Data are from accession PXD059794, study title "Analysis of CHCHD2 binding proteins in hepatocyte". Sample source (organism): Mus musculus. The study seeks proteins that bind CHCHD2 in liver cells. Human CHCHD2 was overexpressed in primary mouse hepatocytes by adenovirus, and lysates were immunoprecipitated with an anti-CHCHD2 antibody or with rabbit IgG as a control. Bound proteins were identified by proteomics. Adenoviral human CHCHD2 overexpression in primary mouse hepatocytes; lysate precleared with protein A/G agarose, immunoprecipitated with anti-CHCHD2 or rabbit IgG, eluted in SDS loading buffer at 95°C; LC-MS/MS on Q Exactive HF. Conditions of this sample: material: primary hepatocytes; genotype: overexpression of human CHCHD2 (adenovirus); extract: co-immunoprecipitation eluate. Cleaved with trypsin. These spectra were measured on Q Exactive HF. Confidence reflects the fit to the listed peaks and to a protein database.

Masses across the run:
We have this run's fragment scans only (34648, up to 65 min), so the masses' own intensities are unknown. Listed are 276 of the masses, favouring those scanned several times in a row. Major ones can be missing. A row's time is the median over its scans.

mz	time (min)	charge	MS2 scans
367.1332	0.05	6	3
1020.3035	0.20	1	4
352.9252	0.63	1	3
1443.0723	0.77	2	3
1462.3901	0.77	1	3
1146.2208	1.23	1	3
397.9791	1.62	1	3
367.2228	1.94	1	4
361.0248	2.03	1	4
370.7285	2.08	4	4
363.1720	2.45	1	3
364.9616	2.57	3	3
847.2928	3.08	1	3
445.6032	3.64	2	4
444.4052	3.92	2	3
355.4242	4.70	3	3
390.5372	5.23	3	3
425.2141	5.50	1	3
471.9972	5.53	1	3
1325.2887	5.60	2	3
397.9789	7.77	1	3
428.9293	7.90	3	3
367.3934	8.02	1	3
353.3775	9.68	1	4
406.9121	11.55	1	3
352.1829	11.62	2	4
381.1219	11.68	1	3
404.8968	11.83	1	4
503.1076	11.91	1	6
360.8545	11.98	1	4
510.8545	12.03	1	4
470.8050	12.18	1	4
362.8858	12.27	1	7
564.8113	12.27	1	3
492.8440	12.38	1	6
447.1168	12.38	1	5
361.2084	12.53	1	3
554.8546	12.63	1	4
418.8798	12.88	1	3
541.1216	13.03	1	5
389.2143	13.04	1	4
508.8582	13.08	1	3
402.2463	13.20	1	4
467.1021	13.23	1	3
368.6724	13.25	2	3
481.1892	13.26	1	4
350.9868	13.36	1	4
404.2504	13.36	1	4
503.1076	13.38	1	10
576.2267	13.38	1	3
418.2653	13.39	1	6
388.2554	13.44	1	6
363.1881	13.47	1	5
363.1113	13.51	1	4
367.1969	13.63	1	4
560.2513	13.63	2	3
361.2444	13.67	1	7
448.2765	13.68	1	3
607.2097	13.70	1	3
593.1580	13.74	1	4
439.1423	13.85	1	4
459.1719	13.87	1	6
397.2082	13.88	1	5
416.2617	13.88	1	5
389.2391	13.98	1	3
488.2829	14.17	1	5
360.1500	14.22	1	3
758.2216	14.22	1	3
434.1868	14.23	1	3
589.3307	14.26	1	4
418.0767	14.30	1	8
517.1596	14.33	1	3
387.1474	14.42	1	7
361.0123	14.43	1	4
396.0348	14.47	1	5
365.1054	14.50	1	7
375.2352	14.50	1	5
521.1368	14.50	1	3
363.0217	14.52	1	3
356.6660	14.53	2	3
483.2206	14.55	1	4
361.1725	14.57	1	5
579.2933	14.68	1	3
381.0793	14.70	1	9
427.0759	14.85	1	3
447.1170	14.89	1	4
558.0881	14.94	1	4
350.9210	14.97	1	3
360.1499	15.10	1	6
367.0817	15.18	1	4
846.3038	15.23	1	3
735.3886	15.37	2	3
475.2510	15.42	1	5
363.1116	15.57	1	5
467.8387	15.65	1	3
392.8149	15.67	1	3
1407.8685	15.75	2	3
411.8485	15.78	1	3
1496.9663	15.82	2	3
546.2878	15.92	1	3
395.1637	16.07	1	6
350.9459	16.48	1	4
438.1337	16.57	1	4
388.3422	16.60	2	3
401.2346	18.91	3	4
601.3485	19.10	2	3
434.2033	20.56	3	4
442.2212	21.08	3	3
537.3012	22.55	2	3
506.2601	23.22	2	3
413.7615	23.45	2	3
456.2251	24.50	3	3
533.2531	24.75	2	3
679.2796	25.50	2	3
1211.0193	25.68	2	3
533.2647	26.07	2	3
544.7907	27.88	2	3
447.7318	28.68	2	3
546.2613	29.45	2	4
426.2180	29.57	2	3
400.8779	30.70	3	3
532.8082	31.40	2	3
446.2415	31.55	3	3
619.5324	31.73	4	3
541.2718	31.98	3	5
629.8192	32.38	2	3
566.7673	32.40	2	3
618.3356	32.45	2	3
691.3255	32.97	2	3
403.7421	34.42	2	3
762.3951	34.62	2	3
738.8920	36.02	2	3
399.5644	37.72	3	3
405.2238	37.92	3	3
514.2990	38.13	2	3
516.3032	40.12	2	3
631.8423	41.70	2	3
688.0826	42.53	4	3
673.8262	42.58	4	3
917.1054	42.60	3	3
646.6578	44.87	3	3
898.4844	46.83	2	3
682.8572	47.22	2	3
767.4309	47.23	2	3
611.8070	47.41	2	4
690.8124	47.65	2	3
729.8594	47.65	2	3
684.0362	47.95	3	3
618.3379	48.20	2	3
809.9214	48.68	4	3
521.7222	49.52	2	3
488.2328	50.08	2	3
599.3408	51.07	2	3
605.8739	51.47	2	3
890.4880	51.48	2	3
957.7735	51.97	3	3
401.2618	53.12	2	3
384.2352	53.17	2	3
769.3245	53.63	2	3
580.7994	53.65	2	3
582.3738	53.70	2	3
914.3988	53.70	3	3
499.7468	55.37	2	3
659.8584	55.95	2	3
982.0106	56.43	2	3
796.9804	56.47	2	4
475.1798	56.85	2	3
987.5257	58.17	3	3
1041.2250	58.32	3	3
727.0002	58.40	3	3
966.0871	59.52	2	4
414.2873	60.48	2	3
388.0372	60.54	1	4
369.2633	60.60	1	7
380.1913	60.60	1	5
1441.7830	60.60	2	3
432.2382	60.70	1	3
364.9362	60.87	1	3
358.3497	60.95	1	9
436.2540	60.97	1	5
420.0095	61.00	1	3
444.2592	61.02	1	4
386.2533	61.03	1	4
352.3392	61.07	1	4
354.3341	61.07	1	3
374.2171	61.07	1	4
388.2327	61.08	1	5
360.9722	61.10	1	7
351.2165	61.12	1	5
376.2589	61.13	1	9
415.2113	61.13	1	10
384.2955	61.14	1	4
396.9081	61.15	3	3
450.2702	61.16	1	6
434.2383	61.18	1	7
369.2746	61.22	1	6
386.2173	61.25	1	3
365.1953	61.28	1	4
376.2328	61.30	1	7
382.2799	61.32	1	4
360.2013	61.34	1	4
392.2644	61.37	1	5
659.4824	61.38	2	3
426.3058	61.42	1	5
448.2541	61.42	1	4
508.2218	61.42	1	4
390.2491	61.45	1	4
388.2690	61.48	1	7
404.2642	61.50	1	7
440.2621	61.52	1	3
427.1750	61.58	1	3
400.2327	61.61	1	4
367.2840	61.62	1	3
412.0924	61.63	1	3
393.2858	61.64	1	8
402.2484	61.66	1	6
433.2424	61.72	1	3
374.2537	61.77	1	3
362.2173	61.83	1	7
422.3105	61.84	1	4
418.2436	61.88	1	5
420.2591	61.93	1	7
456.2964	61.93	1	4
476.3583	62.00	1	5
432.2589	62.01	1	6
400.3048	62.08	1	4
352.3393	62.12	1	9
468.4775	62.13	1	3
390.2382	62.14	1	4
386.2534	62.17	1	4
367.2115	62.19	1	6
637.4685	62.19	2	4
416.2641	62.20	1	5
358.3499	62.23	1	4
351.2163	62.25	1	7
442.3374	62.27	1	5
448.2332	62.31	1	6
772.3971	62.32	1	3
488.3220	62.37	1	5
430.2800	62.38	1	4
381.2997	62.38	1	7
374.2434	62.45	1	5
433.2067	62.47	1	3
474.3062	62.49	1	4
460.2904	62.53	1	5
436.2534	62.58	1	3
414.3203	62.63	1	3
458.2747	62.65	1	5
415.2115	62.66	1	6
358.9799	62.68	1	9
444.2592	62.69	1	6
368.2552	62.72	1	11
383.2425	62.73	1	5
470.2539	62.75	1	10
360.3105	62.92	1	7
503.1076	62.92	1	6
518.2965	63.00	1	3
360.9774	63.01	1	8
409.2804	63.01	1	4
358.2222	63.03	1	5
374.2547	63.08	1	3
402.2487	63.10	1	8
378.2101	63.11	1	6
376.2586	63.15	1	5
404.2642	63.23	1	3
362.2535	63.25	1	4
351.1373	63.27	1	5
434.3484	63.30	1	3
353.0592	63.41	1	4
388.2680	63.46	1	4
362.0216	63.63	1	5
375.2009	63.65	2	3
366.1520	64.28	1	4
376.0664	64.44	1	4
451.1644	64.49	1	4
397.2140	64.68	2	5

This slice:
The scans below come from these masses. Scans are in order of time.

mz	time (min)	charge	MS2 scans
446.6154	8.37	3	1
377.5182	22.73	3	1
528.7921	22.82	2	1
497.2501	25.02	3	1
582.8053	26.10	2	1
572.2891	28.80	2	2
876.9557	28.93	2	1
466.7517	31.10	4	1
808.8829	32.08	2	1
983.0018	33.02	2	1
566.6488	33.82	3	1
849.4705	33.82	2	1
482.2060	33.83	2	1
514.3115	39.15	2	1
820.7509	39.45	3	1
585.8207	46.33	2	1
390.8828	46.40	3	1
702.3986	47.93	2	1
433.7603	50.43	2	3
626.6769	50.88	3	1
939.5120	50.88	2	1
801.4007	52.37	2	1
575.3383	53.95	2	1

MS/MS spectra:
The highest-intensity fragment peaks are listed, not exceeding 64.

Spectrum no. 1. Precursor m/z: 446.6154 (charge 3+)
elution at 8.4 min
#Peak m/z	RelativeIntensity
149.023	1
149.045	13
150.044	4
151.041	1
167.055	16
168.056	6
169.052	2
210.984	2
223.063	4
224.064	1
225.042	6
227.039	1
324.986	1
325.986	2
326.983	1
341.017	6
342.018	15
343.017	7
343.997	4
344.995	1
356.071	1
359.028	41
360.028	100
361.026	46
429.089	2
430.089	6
Ranking: unassigned

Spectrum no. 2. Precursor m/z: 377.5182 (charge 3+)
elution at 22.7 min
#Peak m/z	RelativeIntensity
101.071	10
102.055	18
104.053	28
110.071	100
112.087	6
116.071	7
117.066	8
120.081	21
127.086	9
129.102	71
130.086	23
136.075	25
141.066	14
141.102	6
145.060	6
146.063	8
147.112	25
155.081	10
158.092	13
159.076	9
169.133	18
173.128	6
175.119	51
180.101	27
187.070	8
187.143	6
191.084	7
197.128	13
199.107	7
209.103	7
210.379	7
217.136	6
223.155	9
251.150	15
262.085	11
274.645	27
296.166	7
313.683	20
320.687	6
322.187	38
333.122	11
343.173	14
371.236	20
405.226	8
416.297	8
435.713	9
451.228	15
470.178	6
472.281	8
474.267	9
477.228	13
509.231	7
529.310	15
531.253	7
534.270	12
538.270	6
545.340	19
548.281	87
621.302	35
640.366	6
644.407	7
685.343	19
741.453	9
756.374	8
Ranking:
* LM(ox)NM(ox)HTPVR [confident, 98%]
Peak labels: {"104.053": "immonium M", "110.071": "immonium H", "112.087": "immonium R-NH3", "158.092": "y(1)-NH3+", "175.119": "y(1)+", "197.128": "b(2)-CH4SO+", "296.166": "y(5)-H2O++", "371.236": "y(3)+", "435.713": "y(7)++", "472.281": "y(4)+", "477.228": "y(8)-CH4SO++", "509.231": "y(8)++", "756.374": "y(6)+"}

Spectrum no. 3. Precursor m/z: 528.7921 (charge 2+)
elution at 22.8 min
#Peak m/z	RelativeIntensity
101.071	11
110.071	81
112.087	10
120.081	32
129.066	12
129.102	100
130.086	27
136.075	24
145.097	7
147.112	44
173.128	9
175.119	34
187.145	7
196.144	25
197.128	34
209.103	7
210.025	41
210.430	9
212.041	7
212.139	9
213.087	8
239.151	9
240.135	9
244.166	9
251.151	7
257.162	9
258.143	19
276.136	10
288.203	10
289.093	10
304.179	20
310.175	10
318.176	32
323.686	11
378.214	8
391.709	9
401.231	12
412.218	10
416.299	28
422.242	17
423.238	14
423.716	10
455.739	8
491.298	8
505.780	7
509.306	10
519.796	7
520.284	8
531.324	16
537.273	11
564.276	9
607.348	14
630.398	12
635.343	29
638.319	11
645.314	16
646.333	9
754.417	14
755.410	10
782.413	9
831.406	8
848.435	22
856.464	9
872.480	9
Ranking:
* RIMPHFQK [probable, 90%]
Peak labels: {"101.071": "immonium Q", "110.071": "immonium H", "112.087": "immonium R-NH3", "120.081": "immonium F", "129.102": "y(1)-H2O+", "130.086": "y(1)-NH3+", "147.112": "y(1)+", "257.162": "y(2)-H2O+", "258.143": "y(2)-NH3+", "318.176": "b(5)++", "391.709": "b(6)++", "401.231": "b(3)+", "422.242": "y(3)+", "455.739": "b(7)++", "607.348": "a(5)+", "635.343": "b(5)+", "754.417": "a(6)+", "782.413": "b(6)+"}

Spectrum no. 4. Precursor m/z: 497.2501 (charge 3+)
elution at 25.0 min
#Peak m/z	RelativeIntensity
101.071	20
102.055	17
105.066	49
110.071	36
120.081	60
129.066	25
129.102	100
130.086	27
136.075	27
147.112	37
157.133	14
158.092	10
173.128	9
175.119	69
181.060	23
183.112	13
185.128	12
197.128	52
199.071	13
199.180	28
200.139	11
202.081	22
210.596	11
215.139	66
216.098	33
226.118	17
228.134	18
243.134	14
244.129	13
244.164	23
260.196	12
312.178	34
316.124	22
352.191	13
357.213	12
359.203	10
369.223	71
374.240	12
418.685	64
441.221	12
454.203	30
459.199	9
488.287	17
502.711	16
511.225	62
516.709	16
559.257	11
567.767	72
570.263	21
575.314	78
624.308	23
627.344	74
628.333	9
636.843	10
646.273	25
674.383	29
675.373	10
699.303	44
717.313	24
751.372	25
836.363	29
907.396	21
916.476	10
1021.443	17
Ranking:
* EIILNAHEEEHR [confident, 99%]
Peak labels: {"102.055": "a(1)+", "110.071": "immonium H", "158.092": "y(1)-NH3+", "175.119": "y(1)+", "215.139": "a(2)+", "243.134": "b(2)+", "312.178": "y(2)+", "418.685": "y(6)++", "441.221": "y(3)+", "454.203": "y(7)++", "502.711": "y(8)-NH3++", "511.225": "y(8)++", "559.257": "y(9)-NH3++", "567.767": "y(9)++", "570.263": "y(4)+", "624.308": "y(10)++", "699.303": "y(5)+", "836.363": "y(6)+", "907.396": "y(7)+", "1021.443": "y(8)+"}

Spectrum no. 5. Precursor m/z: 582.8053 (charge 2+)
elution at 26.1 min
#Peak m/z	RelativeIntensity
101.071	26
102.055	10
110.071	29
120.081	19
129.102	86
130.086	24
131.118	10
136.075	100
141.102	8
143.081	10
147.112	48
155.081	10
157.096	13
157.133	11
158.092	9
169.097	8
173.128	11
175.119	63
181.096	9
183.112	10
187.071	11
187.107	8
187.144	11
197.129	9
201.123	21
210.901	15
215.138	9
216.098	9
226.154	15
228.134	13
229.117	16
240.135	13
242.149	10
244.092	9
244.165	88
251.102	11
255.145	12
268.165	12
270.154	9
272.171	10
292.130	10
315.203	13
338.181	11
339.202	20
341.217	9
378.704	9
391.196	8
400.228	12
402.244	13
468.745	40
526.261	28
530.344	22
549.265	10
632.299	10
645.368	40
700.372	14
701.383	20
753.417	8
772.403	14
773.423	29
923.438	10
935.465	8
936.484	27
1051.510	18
Ranking:
* IDYQDKLNR [confident, 99%]
Peak labels: {"101.071": "immonium Q", "136.075": "immonium Y", "158.092": "y(1)-NH3+", "175.119": "y(1)+", "201.123": "a(2)+", "229.117": "b(2)+", "378.704": "y(6)-NH3++", "402.244": "y(3)+", "468.745": "y(7)++", "526.261": "y(8)++", "530.344": "y(4)+", "645.368": "y(5)+", "773.423": "y(6)+", "936.484": "y(7)+", "1051.510": "y(8)+"}

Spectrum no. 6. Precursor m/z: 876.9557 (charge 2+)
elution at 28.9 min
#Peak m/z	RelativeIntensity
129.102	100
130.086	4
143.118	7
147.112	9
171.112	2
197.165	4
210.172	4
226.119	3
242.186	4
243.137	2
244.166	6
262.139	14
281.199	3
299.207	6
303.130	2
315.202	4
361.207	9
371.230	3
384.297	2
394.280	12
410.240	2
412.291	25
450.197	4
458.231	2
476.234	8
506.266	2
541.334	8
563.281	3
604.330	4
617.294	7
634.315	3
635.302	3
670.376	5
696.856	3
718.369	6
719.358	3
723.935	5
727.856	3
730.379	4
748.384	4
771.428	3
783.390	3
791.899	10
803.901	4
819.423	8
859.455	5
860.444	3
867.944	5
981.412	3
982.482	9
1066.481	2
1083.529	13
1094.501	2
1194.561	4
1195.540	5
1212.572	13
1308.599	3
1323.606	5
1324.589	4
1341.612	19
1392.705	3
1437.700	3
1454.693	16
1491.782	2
Ranking:
* GLKLEETYTNKDVDK [confident, 99%]
Peak labels: {"129.102": "y(1)-H2O+", "130.086": "y(1)-NH3+", "143.118": "a(2)+", "147.112": "y(1)+", "171.112": "b(2)+", "242.186": "LK internal", "262.139": "y(2)+", "281.199": "b(3)-H2O+", "299.207": "b(3)+", "361.207": "y(3)+", "371.230": "KLE internal", "384.297": "a(4)+", "394.280": "b(4)-H2O+", "412.291": "b(4)+", "476.234": "y(4)+", "541.334": "b(5)+", "604.330": "y(5)+", "670.376": "b(6)+", "696.856": "b(12)++", "718.369": "y(6)+", "727.856": "y(12)++", "771.428": "b(7)+", "783.390": "y(13)-NH3++", "791.899": "y(13)++", "803.901": "b(14)++", "819.423": "y(7)+", "867.944": "precursor-H2O++", "982.482": "y(8)+", "1083.529": "y(9)+", "1194.561": "y(10)-H2O+", "1195.540": "y(10)-NH3+", "1212.572": "y(10)+", "1323.606": "y(11)-H2O+", "1324.589": "y(11)-NH3+", "1341.612": "y(11)+", "1392.705": "b(12)+", "1454.693": "y(12)+", "1491.782": "b(13)+"}

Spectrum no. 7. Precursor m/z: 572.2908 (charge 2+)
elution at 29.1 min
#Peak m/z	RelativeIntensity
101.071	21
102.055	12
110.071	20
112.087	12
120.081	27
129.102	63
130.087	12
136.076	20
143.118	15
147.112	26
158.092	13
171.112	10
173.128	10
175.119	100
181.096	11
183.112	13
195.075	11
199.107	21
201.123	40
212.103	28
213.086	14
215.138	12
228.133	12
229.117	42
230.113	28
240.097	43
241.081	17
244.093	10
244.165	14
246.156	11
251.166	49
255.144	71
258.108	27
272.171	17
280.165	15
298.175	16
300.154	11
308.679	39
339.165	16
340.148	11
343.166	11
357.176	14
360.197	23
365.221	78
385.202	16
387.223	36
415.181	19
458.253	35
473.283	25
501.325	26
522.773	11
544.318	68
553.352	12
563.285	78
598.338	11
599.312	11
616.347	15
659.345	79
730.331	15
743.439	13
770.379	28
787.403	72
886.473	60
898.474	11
Ranking:
* EGGAPAAGREAR at M+2 [possible, 45%]
* QEVTPDDLAR [unlikely, 10%]
* another sequence or form [possible, 45%]
Another sequence also explains some of the peaks.
Peak labels under the best match: {"102.055": "a(1)+", "112.087": "immonium R-NH3", "158.092": "y(1)-NH3+", "175.119": "y(1)+", "244.093": "b(3)+", "246.156": "y(2)+", "898.474": "y(9)+"}

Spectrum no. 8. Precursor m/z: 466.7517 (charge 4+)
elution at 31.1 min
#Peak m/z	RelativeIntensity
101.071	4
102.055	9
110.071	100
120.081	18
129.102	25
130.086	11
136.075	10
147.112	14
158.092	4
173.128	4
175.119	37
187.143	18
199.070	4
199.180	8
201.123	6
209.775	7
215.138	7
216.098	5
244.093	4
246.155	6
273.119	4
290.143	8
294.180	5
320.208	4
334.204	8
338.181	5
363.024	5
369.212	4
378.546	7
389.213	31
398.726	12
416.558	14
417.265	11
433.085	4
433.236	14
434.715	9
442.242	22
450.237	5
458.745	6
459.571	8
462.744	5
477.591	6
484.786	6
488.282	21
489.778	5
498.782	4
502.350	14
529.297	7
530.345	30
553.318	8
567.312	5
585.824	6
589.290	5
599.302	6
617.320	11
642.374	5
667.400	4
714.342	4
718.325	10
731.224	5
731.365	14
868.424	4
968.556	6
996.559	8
Ranking:
* RLFLHESIHNEVVDR [confident, 99%]
Peak labels: {"102.055": "immonium E", "110.071": "immonium H", "120.081": "immonium F", "158.092": "y(1)-NH3+", "173.128": "SI-CO internal", "175.119": "y(1)+", "201.123": "SI internal", "216.098": "NE-CO internal", "244.093": "NE internal", "273.119": "y(2)-NH3+", "290.143": "y(2)+", "334.204": "b(5)++", "338.181": "SIH internal", "378.546": "b(9)+++", "389.213": "y(3)+", "398.726": "b(6)++", "416.558": "b(10)+++", "433.236": "b(7)-H2O++", "434.715": "y(7)++", "442.242": "b(7)++", "459.571": "b(11)+++", "488.282": "y(4)+", "489.778": "b(8)-H2O++", "498.782": "b(8)++", "502.350": "a(4)+", "530.345": "b(4)+", "567.312": "b(9)++", "617.320": "y(5)+", "667.400": "b(5)+", "714.342": "y(6)-NH3+", "731.365": "y(6)+", "868.424": "y(7)+", "996.559": "b(8)+"}

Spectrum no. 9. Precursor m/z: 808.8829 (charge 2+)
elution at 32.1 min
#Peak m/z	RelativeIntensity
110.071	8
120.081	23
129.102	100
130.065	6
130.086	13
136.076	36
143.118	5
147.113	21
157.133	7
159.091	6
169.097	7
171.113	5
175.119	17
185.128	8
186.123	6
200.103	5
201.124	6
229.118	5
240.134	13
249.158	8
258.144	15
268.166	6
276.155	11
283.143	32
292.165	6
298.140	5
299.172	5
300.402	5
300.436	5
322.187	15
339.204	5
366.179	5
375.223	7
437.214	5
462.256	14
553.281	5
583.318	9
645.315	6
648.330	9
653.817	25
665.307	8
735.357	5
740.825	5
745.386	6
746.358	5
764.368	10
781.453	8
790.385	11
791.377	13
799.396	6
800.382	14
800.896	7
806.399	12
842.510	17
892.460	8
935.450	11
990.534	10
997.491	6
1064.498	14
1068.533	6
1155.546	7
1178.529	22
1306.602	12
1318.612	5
Ranking:
* FYKNEEGTWSVEK [confident, 99%]
Peak labels: {"120.081": "immonium F", "129.102": "y(1)-H2O+", "130.086": "y(1)-NH3+", "136.076": "immonium Y", "147.113": "y(1)+", "159.091": "immonium W", "201.124": "VE-CO internal", "229.118": "VE internal", "258.144": "y(2)-H2O+", "276.155": "y(2)+", "283.143": "a(2)+", "292.165": "YK internal", "375.223": "y(3)+", "462.256": "y(4)+", "553.281": "b(4)+", "645.315": "y(11)-NH3++", "648.330": "y(5)+", "653.817": "y(11)++", "735.357": "y(12)++", "800.382": "precursor-NH3++", "806.399": "y(7)+", "935.450": "y(8)+", "1064.498": "y(9)+", "1178.529": "y(10)+"}

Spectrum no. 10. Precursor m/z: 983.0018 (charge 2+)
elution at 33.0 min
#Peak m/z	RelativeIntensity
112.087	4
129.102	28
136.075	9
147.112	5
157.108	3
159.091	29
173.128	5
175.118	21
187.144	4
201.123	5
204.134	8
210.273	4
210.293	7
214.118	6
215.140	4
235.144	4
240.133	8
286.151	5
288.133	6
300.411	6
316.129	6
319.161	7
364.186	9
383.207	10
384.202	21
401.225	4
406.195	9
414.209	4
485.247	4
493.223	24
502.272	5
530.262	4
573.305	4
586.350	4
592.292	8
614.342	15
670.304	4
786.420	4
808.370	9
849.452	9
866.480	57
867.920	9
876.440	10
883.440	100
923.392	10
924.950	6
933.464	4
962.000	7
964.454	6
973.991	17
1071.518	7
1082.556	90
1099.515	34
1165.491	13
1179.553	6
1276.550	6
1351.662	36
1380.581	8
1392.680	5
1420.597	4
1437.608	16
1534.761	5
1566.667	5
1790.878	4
Ranking:
* VNPFRPGDSEPPVAAGAQR [confident, 99%]
Peak labels: {"112.087": "immonium R-NH3", "157.108": "y(1)-H2O+", "175.118": "y(1)+", "214.118": "b(2)+", "286.151": "y(2)-NH3+", "401.225": "PFR internal", "414.209": "y(4)-NH3+", "485.247": "y(5)-NH3+", "502.272": "y(5)+", "573.305": "y(6)+", "614.342": "b(5)+", "849.452": "y(9)-NH3+", "866.480": "y(9)+", "876.440": "y(17)++", "883.440": "b(8)+", "924.950": "y(18)-NH3++", "933.464": "y(18)++", "973.991": "precursor-H2O++", "1071.518": "a(10)+", "1082.556": "y(11)+", "1099.515": "b(10)+", "1351.662": "y(14)+", "1392.680": "b(13)+", "1534.761": "b(15)+", "1790.878": "b(18)+"}

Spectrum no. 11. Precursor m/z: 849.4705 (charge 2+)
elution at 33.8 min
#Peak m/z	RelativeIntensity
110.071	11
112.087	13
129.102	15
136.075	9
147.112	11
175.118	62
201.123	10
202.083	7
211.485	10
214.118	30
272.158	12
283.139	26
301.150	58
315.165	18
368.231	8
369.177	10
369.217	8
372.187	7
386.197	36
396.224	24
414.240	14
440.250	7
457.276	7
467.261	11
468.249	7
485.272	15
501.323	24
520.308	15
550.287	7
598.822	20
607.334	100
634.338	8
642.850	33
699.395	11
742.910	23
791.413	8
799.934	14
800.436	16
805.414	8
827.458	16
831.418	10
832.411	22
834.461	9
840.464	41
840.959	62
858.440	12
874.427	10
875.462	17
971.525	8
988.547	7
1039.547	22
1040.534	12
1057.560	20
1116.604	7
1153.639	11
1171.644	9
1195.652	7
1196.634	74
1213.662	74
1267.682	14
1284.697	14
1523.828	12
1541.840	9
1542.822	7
Ranking:
* VNSLAPGAISGTEGLRR [confident, 99%]
Peak labels: {"112.087": "immonium R-NH3", "175.118": "y(1)+", "201.123": "SL internal", "202.083": "NS internal", "214.118": "b(2)+", "272.158": "SLA internal", "283.139": "b(3)-H2O+", "301.150": "b(3)+", "315.165": "NSL internal", "396.224": "b(4)-H2O+", "457.276": "a(5)+", "467.261": "b(5)-H2O+", "468.249": "b(5)-NH3+", "485.272": "b(5)+", "501.323": "y(4)+", "598.822": "y(12)-NH3++", "607.334": "y(12)++", "634.338": "y(13)-NH3++", "642.850": "y(13)++", "699.395": "y(14)++", "742.910": "y(15)++", "791.413": "y(16)-NH3++", "799.934": "y(16)++", "800.436": "y(16)++ isotope", "840.464": "precursor-H2O++", "840.959": "precursor-NH3++", "858.440": "y(8)-NH3+", "875.462": "y(8)+", "971.525": "y(9)-NH3+", "988.547": "y(9)+", "1116.604": "y(11)+", "1195.652": "y(12)-H2O+", "1196.634": "y(12)-NH3+", "1213.662": "y(12)+", "1267.682": "y(13)-NH3+", "1284.697": "y(13)+"}

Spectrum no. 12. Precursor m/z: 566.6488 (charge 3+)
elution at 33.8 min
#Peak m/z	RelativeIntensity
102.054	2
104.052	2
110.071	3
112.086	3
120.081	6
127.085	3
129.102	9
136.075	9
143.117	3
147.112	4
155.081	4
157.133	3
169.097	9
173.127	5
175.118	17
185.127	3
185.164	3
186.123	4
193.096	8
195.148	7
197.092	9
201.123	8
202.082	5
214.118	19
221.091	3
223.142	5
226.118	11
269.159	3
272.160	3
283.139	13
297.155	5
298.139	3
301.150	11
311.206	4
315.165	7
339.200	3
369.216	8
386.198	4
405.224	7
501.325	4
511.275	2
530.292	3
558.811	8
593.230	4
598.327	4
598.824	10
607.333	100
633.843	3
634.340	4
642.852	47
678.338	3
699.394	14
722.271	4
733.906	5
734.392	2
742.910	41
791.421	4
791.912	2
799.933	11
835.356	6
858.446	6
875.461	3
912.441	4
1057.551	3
The same neutral mass as scan 11, at another charge and at about the same time. Recurring here: that scan's y(1)+, y(4)+, y(8)+, y(12)++, y(13)++, y(14)++, y(15)++ and y(16)++.
Ranking:
* VNSLAPGAISGTEGLRR [confident, 99%]
Peak labels: {"102.054": "immonium E", "112.086": "immonium R-NH3", "127.085": "PG-CO internal", "155.081": "PG internal", "157.133": "LA-CO internal", "169.097": "AP internal", "173.127": "SL-CO internal", "175.118": "y(1)+", "185.127": "LA internal", "186.123": "a(2)+", "197.092": "b(2)-NH3+", "201.123": "SL internal", "202.082": "NS internal", "214.118": "b(2)+", "226.118": "APG internal", "272.160": "SLA internal", "283.139": "b(3)-H2O+", "297.155": "APGA internal", "301.150": "b(3)+", "315.165": "NSL internal", "339.200": "LAPG internal", "501.325": "y(4)+", "530.292": "y(10)++", "558.811": "y(11)++", "598.327": "y(12)-H2O++", "598.824": "y(12)-NH3++", "607.333": "y(12)++", "633.843": "y(13)-H2O++", "634.340": "y(13)-NH3++", "642.852": "y(13)++", "699.394": "y(14)++", "733.906": "y(15)-H2O++", "734.392": "y(15)-NH3++", "742.910": "y(15)++", "791.421": "y(16)-NH3++", "799.933": "y(16)++", "858.446": "y(8)-NH3+", "875.461": "y(8)+"}

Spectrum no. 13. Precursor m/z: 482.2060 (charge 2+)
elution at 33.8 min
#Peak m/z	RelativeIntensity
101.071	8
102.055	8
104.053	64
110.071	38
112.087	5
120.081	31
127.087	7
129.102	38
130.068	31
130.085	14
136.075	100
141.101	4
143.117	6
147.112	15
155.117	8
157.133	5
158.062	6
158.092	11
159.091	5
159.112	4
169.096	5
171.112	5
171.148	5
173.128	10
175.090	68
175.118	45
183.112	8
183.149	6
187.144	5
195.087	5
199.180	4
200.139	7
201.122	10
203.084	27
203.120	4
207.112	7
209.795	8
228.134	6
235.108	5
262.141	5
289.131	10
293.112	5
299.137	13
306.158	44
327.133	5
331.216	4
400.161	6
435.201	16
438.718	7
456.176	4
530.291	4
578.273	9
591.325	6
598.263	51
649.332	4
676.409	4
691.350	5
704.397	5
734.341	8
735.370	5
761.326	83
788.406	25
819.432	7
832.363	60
Ranking:
* MAYYEMR [confident, 99%]
Peak labels: {"102.055": "immonium E", "104.053": "immonium M", "112.087": "immonium R-NH3", "136.075": "immonium Y", "158.092": "y(1)-NH3+", "175.090": "a(2)+", "175.118": "y(1)+", "203.084": "b(2)+", "207.112": "AY-CO internal", "235.108": "AY internal", "289.131": "y(2)-NH3+", "293.112": "YE internal", "299.137": "YY-CO internal", "306.158": "y(2)+", "327.133": "YY internal", "435.201": "y(3)+", "456.176": "YYE internal", "598.263": "y(4)+", "761.326": "y(5)+", "832.363": "y(6)+"}

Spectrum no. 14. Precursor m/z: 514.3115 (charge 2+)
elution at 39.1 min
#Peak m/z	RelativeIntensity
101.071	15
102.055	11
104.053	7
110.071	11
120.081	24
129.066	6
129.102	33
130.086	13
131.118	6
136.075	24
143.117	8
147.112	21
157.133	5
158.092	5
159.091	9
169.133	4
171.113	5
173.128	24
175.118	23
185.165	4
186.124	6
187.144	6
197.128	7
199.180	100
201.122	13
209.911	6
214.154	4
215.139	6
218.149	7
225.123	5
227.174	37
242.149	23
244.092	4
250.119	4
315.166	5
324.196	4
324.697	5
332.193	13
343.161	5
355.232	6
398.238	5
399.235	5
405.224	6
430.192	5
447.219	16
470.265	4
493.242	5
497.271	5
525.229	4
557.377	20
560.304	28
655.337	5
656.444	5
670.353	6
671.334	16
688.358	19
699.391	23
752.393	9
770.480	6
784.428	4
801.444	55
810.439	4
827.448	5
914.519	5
Ranking:
* LILQIDNAK [confident, 99%]
Peak labels: {"101.071": "immonium Q", "129.102": "y(1)-H2O+", "130.086": "y(1)-NH3+", "147.112": "y(1)+", "199.180": "a(2)+", "201.122": "y(2)-NH3+", "214.154": "LQ-CO internal", "218.149": "y(2)+", "227.174": "b(2)+", "242.149": "LQ internal", "315.166": "y(3)-NH3+", "332.193": "y(3)+", "343.161": "IDN internal", "355.232": "ILQ internal", "430.192": "y(4)-NH3+", "447.219": "y(4)+", "560.304": "y(5)+", "670.353": "y(6)-H2O+", "671.334": "y(6)-NH3+", "688.358": "y(6)+", "801.444": "y(7)+", "914.519": "y(8)+"}

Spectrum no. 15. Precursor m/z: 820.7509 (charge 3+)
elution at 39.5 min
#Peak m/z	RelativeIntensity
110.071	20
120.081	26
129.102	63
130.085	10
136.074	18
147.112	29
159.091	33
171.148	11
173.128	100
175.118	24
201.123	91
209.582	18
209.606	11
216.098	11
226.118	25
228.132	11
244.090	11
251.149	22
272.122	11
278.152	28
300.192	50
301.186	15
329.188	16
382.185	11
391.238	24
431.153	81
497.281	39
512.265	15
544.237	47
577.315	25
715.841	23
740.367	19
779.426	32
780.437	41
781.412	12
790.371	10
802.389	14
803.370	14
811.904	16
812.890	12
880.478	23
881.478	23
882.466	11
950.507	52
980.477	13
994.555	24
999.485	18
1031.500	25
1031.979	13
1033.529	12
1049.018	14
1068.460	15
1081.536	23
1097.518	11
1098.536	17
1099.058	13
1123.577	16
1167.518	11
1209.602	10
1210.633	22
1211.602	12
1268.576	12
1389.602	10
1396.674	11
Ranking:
* SIVVTNYEESIKM(ox)PINEPAPGR [probable, 90%]
Peak labels: {"136.074": "immonium Y", "173.128": "a(2)+", "175.118": "y(1)+", "201.123": "b(2)+", "226.118": "APG internal", "300.192": "b(3)+", "329.188": "y(3)+", "497.281": "y(5)+", "740.367": "y(7)+", "950.507": "y(9)+", "1031.500": "y(18)++"}

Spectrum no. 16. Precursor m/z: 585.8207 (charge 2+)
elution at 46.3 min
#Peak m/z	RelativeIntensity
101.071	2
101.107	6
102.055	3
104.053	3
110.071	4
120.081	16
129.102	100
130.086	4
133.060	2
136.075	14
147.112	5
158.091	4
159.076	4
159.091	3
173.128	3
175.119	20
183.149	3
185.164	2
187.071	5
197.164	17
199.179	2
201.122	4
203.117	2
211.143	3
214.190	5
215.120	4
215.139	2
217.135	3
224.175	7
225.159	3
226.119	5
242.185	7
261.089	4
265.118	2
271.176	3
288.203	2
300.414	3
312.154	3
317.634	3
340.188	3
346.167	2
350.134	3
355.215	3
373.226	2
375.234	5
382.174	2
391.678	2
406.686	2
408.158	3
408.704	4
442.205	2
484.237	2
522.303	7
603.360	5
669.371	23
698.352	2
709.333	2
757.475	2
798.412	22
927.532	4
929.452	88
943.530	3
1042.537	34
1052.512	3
Ranking:
* KIMEFFSLR [confident, 99%]
Peak labels: {"101.107": "a(1)+", "102.055": "immonium E", "104.053": "immonium M", "120.081": "immonium F", "158.091": "y(1)-NH3+", "173.128": "SL-CO internal", "175.119": "y(1)+", "201.122": "SL internal", "214.190": "a(2)+", "224.175": "b(2)-H2O+", "225.159": "b(2)-NH3+", "242.185": "b(2)+", "261.089": "ME internal", "271.176": "y(2)-NH3+", "288.203": "y(2)+", "355.215": "b(3)-H2O+", "373.226": "b(3)+", "375.234": "y(3)+", "382.174": "FFS internal", "408.158": "MEF internal", "522.303": "y(4)+", "669.371": "y(5)+", "798.412": "y(6)+", "929.452": "y(7)+", "1042.537": "y(8)+"}

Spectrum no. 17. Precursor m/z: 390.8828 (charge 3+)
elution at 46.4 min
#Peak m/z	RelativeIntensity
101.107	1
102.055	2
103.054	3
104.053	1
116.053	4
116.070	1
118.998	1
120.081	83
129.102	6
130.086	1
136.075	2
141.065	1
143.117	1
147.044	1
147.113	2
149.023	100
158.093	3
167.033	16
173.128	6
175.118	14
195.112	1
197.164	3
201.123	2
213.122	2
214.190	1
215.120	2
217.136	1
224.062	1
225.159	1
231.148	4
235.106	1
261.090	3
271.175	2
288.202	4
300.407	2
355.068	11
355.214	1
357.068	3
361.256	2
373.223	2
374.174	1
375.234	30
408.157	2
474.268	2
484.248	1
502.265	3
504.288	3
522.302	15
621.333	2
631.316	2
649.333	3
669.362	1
The same neutral mass as scan 16, at another charge and at about the same time. The peaks in common include that scan's b(3)+, y(1)+, y(2)+, y(3)+, y(4)+ and y(5)+.
Ranking:
* KIMEFFSLR [confident, 99%]
Peak labels: {"101.107": "a(1)+", "102.055": "immonium E", "104.053": "immonium M", "120.081": "immonium F", "158.093": "y(1)-NH3+", "173.128": "SL-CO internal", "175.118": "y(1)+", "201.123": "SL internal", "214.190": "a(2)+", "225.159": "b(2)-NH3+", "235.106": "FS internal", "261.090": "ME internal", "271.175": "y(2)-NH3+", "288.202": "y(2)+", "355.214": "b(3)-H2O+", "373.223": "b(3)+", "374.174": "IME internal", "375.234": "y(3)+", "408.157": "MEF internal", "474.268": "a(4)+", "484.248": "b(4)-H2O+", "502.265": "b(4)+", "504.288": "y(4)-H2O+", "522.302": "y(4)+", "631.316": "b(5)-H2O+", "649.333": "b(5)+", "669.362": "y(5)+"}

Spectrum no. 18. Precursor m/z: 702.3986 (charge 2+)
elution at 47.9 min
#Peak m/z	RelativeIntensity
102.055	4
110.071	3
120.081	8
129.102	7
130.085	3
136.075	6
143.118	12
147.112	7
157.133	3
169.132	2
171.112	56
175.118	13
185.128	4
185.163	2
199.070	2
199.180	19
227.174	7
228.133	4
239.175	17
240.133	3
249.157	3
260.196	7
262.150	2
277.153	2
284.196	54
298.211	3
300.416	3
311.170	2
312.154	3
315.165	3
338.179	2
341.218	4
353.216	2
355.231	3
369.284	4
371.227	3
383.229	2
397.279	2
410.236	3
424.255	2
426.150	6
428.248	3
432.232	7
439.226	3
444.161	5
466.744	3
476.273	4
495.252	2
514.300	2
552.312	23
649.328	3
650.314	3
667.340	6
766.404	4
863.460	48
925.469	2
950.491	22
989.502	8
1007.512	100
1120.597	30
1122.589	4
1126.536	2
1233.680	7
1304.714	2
Ranking:
* VALIGSPVDLTYR [confident, 99%]
Peak labels: {"136.075": "immonium Y", "143.118": "a(2)+", "157.133": "AL-CO internal", "171.112": "b(2)+", "175.118": "y(1)+", "185.128": "AL internal", "199.180": "LI-CO internal", "227.174": "LI internal", "284.196": "b(3)+", "298.211": "ALI internal", "312.154": "PVD internal", "338.179": "y(2)+", "355.231": "ALIG internal", "369.284": "a(4)+", "371.227": "LIGS internal", "397.279": "b(4)+", "432.232": "y(7)++", "439.226": "y(3)+", "466.744": "y(8)-H2O++", "495.252": "y(9)-H2O++", "552.312": "y(4)+", "649.328": "y(5)-H2O+", "650.314": "y(5)-NH3+", "667.340": "y(5)+", "766.404": "y(6)+", "863.460": "y(7)+", "950.491": "y(8)+", "989.502": "y(9)-H2O+", "1007.512": "y(9)+", "1120.597": "y(10)+", "1233.680": "y(11)+", "1304.714": "y(12)+"}

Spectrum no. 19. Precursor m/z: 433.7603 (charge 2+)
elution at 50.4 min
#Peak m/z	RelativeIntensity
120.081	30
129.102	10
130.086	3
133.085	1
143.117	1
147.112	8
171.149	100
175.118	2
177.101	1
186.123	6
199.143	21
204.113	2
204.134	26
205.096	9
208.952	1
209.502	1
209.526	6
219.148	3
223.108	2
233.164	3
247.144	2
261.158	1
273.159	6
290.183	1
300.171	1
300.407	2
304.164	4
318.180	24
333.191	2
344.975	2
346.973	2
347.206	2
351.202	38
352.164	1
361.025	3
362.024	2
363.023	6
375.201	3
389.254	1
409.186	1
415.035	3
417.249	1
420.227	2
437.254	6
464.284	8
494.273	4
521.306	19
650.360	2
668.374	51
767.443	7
Ranking:
* VVFGLFGK [confident, 99%]
Peak labels: {"120.081": "immonium F", "129.102": "y(1)-H2O+", "130.086": "y(1)-NH3+", "147.112": "y(1)+", "171.149": "a(2)+", "177.101": "FG-CO internal", "186.123": "y(2)-H2O+", "199.143": "b(2)+", "204.134": "y(2)+", "205.096": "FG internal", "219.148": "VF-CO internal", "247.144": "VF internal", "261.158": "y(5)++", "304.164": "VFG internal", "318.180": "FGL internal", "333.191": "y(3)-H2O+", "351.202": "y(3)+", "375.201": "GLFG internal", "417.249": "VFGL internal", "464.284": "y(4)+", "521.306": "y(5)+", "668.374": "y(6)+", "767.443": "y(7)+"}

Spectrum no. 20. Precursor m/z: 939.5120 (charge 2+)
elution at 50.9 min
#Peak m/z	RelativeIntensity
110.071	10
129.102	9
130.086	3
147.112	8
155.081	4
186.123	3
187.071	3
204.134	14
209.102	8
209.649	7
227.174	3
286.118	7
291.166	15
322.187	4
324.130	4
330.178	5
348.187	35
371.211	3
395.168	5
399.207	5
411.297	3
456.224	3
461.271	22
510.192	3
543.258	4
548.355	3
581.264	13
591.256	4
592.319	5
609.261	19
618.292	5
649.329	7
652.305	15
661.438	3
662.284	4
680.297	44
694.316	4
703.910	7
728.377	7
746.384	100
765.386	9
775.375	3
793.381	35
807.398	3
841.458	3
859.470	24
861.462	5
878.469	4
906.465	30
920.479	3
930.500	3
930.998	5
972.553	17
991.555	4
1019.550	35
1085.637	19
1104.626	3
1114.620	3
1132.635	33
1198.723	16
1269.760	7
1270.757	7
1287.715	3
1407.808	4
Ranking:
* VGEGEHAILLLPGMLGSGK [confident, 99%]
Peak labels: {"110.071": "immonium H", "129.102": "a(2)+", "130.086": "y(1)-NH3+", "147.112": "y(1)+", "155.081": "PG internal", "186.123": "y(2)-H2O+", "187.071": "GE internal", "204.134": "y(2)+", "209.102": "HA internal", "227.174": "IL internal", "291.166": "y(3)+", "322.187": "HAI internal", "324.130": "GEH internal", "330.178": "y(4)-H2O+", "348.187": "y(4)+", "395.168": "GEHA internal", "399.207": "LPGM internal", "411.297": "AILL internal", "456.224": "PGMLG internal", "461.271": "y(5)+", "543.258": "PGMLGS internal", "581.264": "a(6)+", "591.256": "b(6)-H2O+", "609.261": "b(6)+", "649.329": "y(7)+", "652.305": "a(7)+", "662.284": "b(7)-H2O+", "680.297": "b(7)+", "703.910": "y(14)++", "728.377": "y(8)-H2O+", "746.384": "y(8)+", "765.386": "a(8)+", "775.375": "b(8)-H2O+", "793.381": "b(8)+", "841.458": "y(9)-H2O+", "859.470": "y(9)+", "861.462": "y(17)++", "878.469": "a(9)+", "906.465": "b(9)+", "930.500": "precursor-H2O++", "930.998": "precursor-NH3++", "972.553": "y(10)+", "991.555": "a(10)+", "1019.550": "b(10)+", "1085.637": "y(11)+", "1114.620": "b(11)-H2O+", "1132.635": "b(11)+", "1198.723": "y(12)+", "1269.760": "y(13)+", "1270.757": "y(13)+ isotope"}

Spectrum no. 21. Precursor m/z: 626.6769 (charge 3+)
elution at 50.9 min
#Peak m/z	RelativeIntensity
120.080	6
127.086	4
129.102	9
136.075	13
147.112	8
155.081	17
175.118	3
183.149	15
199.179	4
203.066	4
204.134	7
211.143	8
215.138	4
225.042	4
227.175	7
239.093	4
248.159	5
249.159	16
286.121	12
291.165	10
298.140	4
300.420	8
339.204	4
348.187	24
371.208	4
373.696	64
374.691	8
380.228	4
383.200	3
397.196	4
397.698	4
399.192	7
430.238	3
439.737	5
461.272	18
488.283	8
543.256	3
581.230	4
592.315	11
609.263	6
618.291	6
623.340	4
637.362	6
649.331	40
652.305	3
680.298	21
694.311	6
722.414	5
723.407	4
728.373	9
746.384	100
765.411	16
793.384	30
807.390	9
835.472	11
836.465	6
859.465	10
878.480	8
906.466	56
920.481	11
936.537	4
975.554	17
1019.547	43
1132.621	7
The same neutral mass as scan 20, in a different charge state and at about the same time. Shared peaks include scan 20's y(1)+, y(2)+, y(3)+, y(4)+, y(5)+, y(7)+, y(8)+ and y(9)+.
Ranking:
* VGEGEHAILLLPGMLGSGK [confident, 99%]
Peak labels: {"127.086": "PG-CO internal", "129.102": "a(2)+", "147.112": "y(1)+", "155.081": "PG internal", "183.149": "LP-CO internal", "199.179": "IL-CO internal", "204.134": "y(2)+", "211.143": "LP internal", "227.175": "IL internal", "286.121": "PGM internal", "291.165": "y(3)+", "348.187": "y(4)+", "373.696": "y(8)++", "397.196": "b(8)++", "430.238": "y(9)++", "461.272": "y(5)+", "543.256": "PGMLGS internal", "592.315": "y(6)+", "609.263": "b(6)+", "649.331": "y(7)+", "652.305": "a(7)+", "680.298": "b(7)+", "728.373": "y(8)-H2O+", "746.384": "y(8)+", "793.384": "b(8)+", "859.465": "y(9)+", "906.466": "b(9)+", "1019.547": "b(10)+", "1132.621": "b(11)+"}

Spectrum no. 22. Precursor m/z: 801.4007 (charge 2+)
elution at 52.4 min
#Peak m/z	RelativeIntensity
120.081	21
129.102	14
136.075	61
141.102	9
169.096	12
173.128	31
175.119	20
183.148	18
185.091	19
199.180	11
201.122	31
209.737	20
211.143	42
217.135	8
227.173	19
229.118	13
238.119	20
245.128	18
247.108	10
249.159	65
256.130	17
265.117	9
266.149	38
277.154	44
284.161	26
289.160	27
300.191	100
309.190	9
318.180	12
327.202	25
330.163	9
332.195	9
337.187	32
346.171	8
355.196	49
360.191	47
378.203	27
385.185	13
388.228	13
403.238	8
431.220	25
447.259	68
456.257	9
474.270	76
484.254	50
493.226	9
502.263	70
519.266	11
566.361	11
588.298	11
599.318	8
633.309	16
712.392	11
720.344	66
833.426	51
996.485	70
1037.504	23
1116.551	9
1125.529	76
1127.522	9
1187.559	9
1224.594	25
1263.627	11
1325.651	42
Ranking: unknown

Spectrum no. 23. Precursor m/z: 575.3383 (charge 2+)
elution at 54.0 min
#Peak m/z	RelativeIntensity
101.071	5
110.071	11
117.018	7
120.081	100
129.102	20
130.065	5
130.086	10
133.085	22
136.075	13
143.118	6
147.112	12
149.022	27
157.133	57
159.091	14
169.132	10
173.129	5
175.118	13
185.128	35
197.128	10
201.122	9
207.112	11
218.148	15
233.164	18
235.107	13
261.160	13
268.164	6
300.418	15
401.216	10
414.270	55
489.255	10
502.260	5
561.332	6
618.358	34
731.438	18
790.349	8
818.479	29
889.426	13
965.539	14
Ranking:
* ALFSIGFPVAK [confident, 99%]
Peak labels: {"120.081": "immonium F", "129.102": "y(1)-H2O+", "130.086": "y(1)-NH3+", "147.112": "y(1)+", "157.133": "a(2)+", "169.132": "PV-CO internal", "185.128": "b(2)+", "197.128": "PV internal", "201.122": "y(2)-NH3+", "207.112": "FS-CO internal", "218.148": "y(2)+", "233.164": "LF-CO internal", "235.107": "FS internal", "261.160": "LF internal", "268.164": "PVA internal", "401.216": "b(4)-H2O+", "414.270": "y(4)+", "561.332": "y(5)+", "618.358": "y(6)+", "731.438": "y(7)+", "818.479": "y(8)+", "965.539": "y(9)+"}

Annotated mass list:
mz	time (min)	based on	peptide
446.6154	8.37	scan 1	no label
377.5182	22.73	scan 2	LM(ox)NM(ox)HTPVR
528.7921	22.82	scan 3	RIMPHFQK
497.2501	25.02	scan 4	EIILNAHEEEHR
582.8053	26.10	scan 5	IDYQDKLNR
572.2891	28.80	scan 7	EGGAPAAGREAR at M+2 (only a guess)
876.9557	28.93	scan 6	GLKLEETYTNKDVDK
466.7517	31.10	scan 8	RLFLHESIHNEVVDR
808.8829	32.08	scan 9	FYKNEEGTWSVEK
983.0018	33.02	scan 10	VNPFRPGDSEPPVAAGAQR
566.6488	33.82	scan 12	VNSLAPGAISGTEGLRR
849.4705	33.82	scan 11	VNSLAPGAISGTEGLRR
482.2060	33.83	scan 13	MAYYEMR
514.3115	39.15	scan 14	LILQIDNAK
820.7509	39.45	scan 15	SIVVTNYEESIKM(ox)PINEPAPGR
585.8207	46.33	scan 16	KIMEFFSLR
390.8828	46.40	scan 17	KIMEFFSLR
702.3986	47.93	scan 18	VALIGSPVDLTYR
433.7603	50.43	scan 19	VVFGLFGK
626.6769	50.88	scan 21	VGEGEHAILLLPGMLGSGK
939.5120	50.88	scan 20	VGEGEHAILLLPGMLGSGK
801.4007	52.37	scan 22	no label
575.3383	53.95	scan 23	ALFSIGFPVAK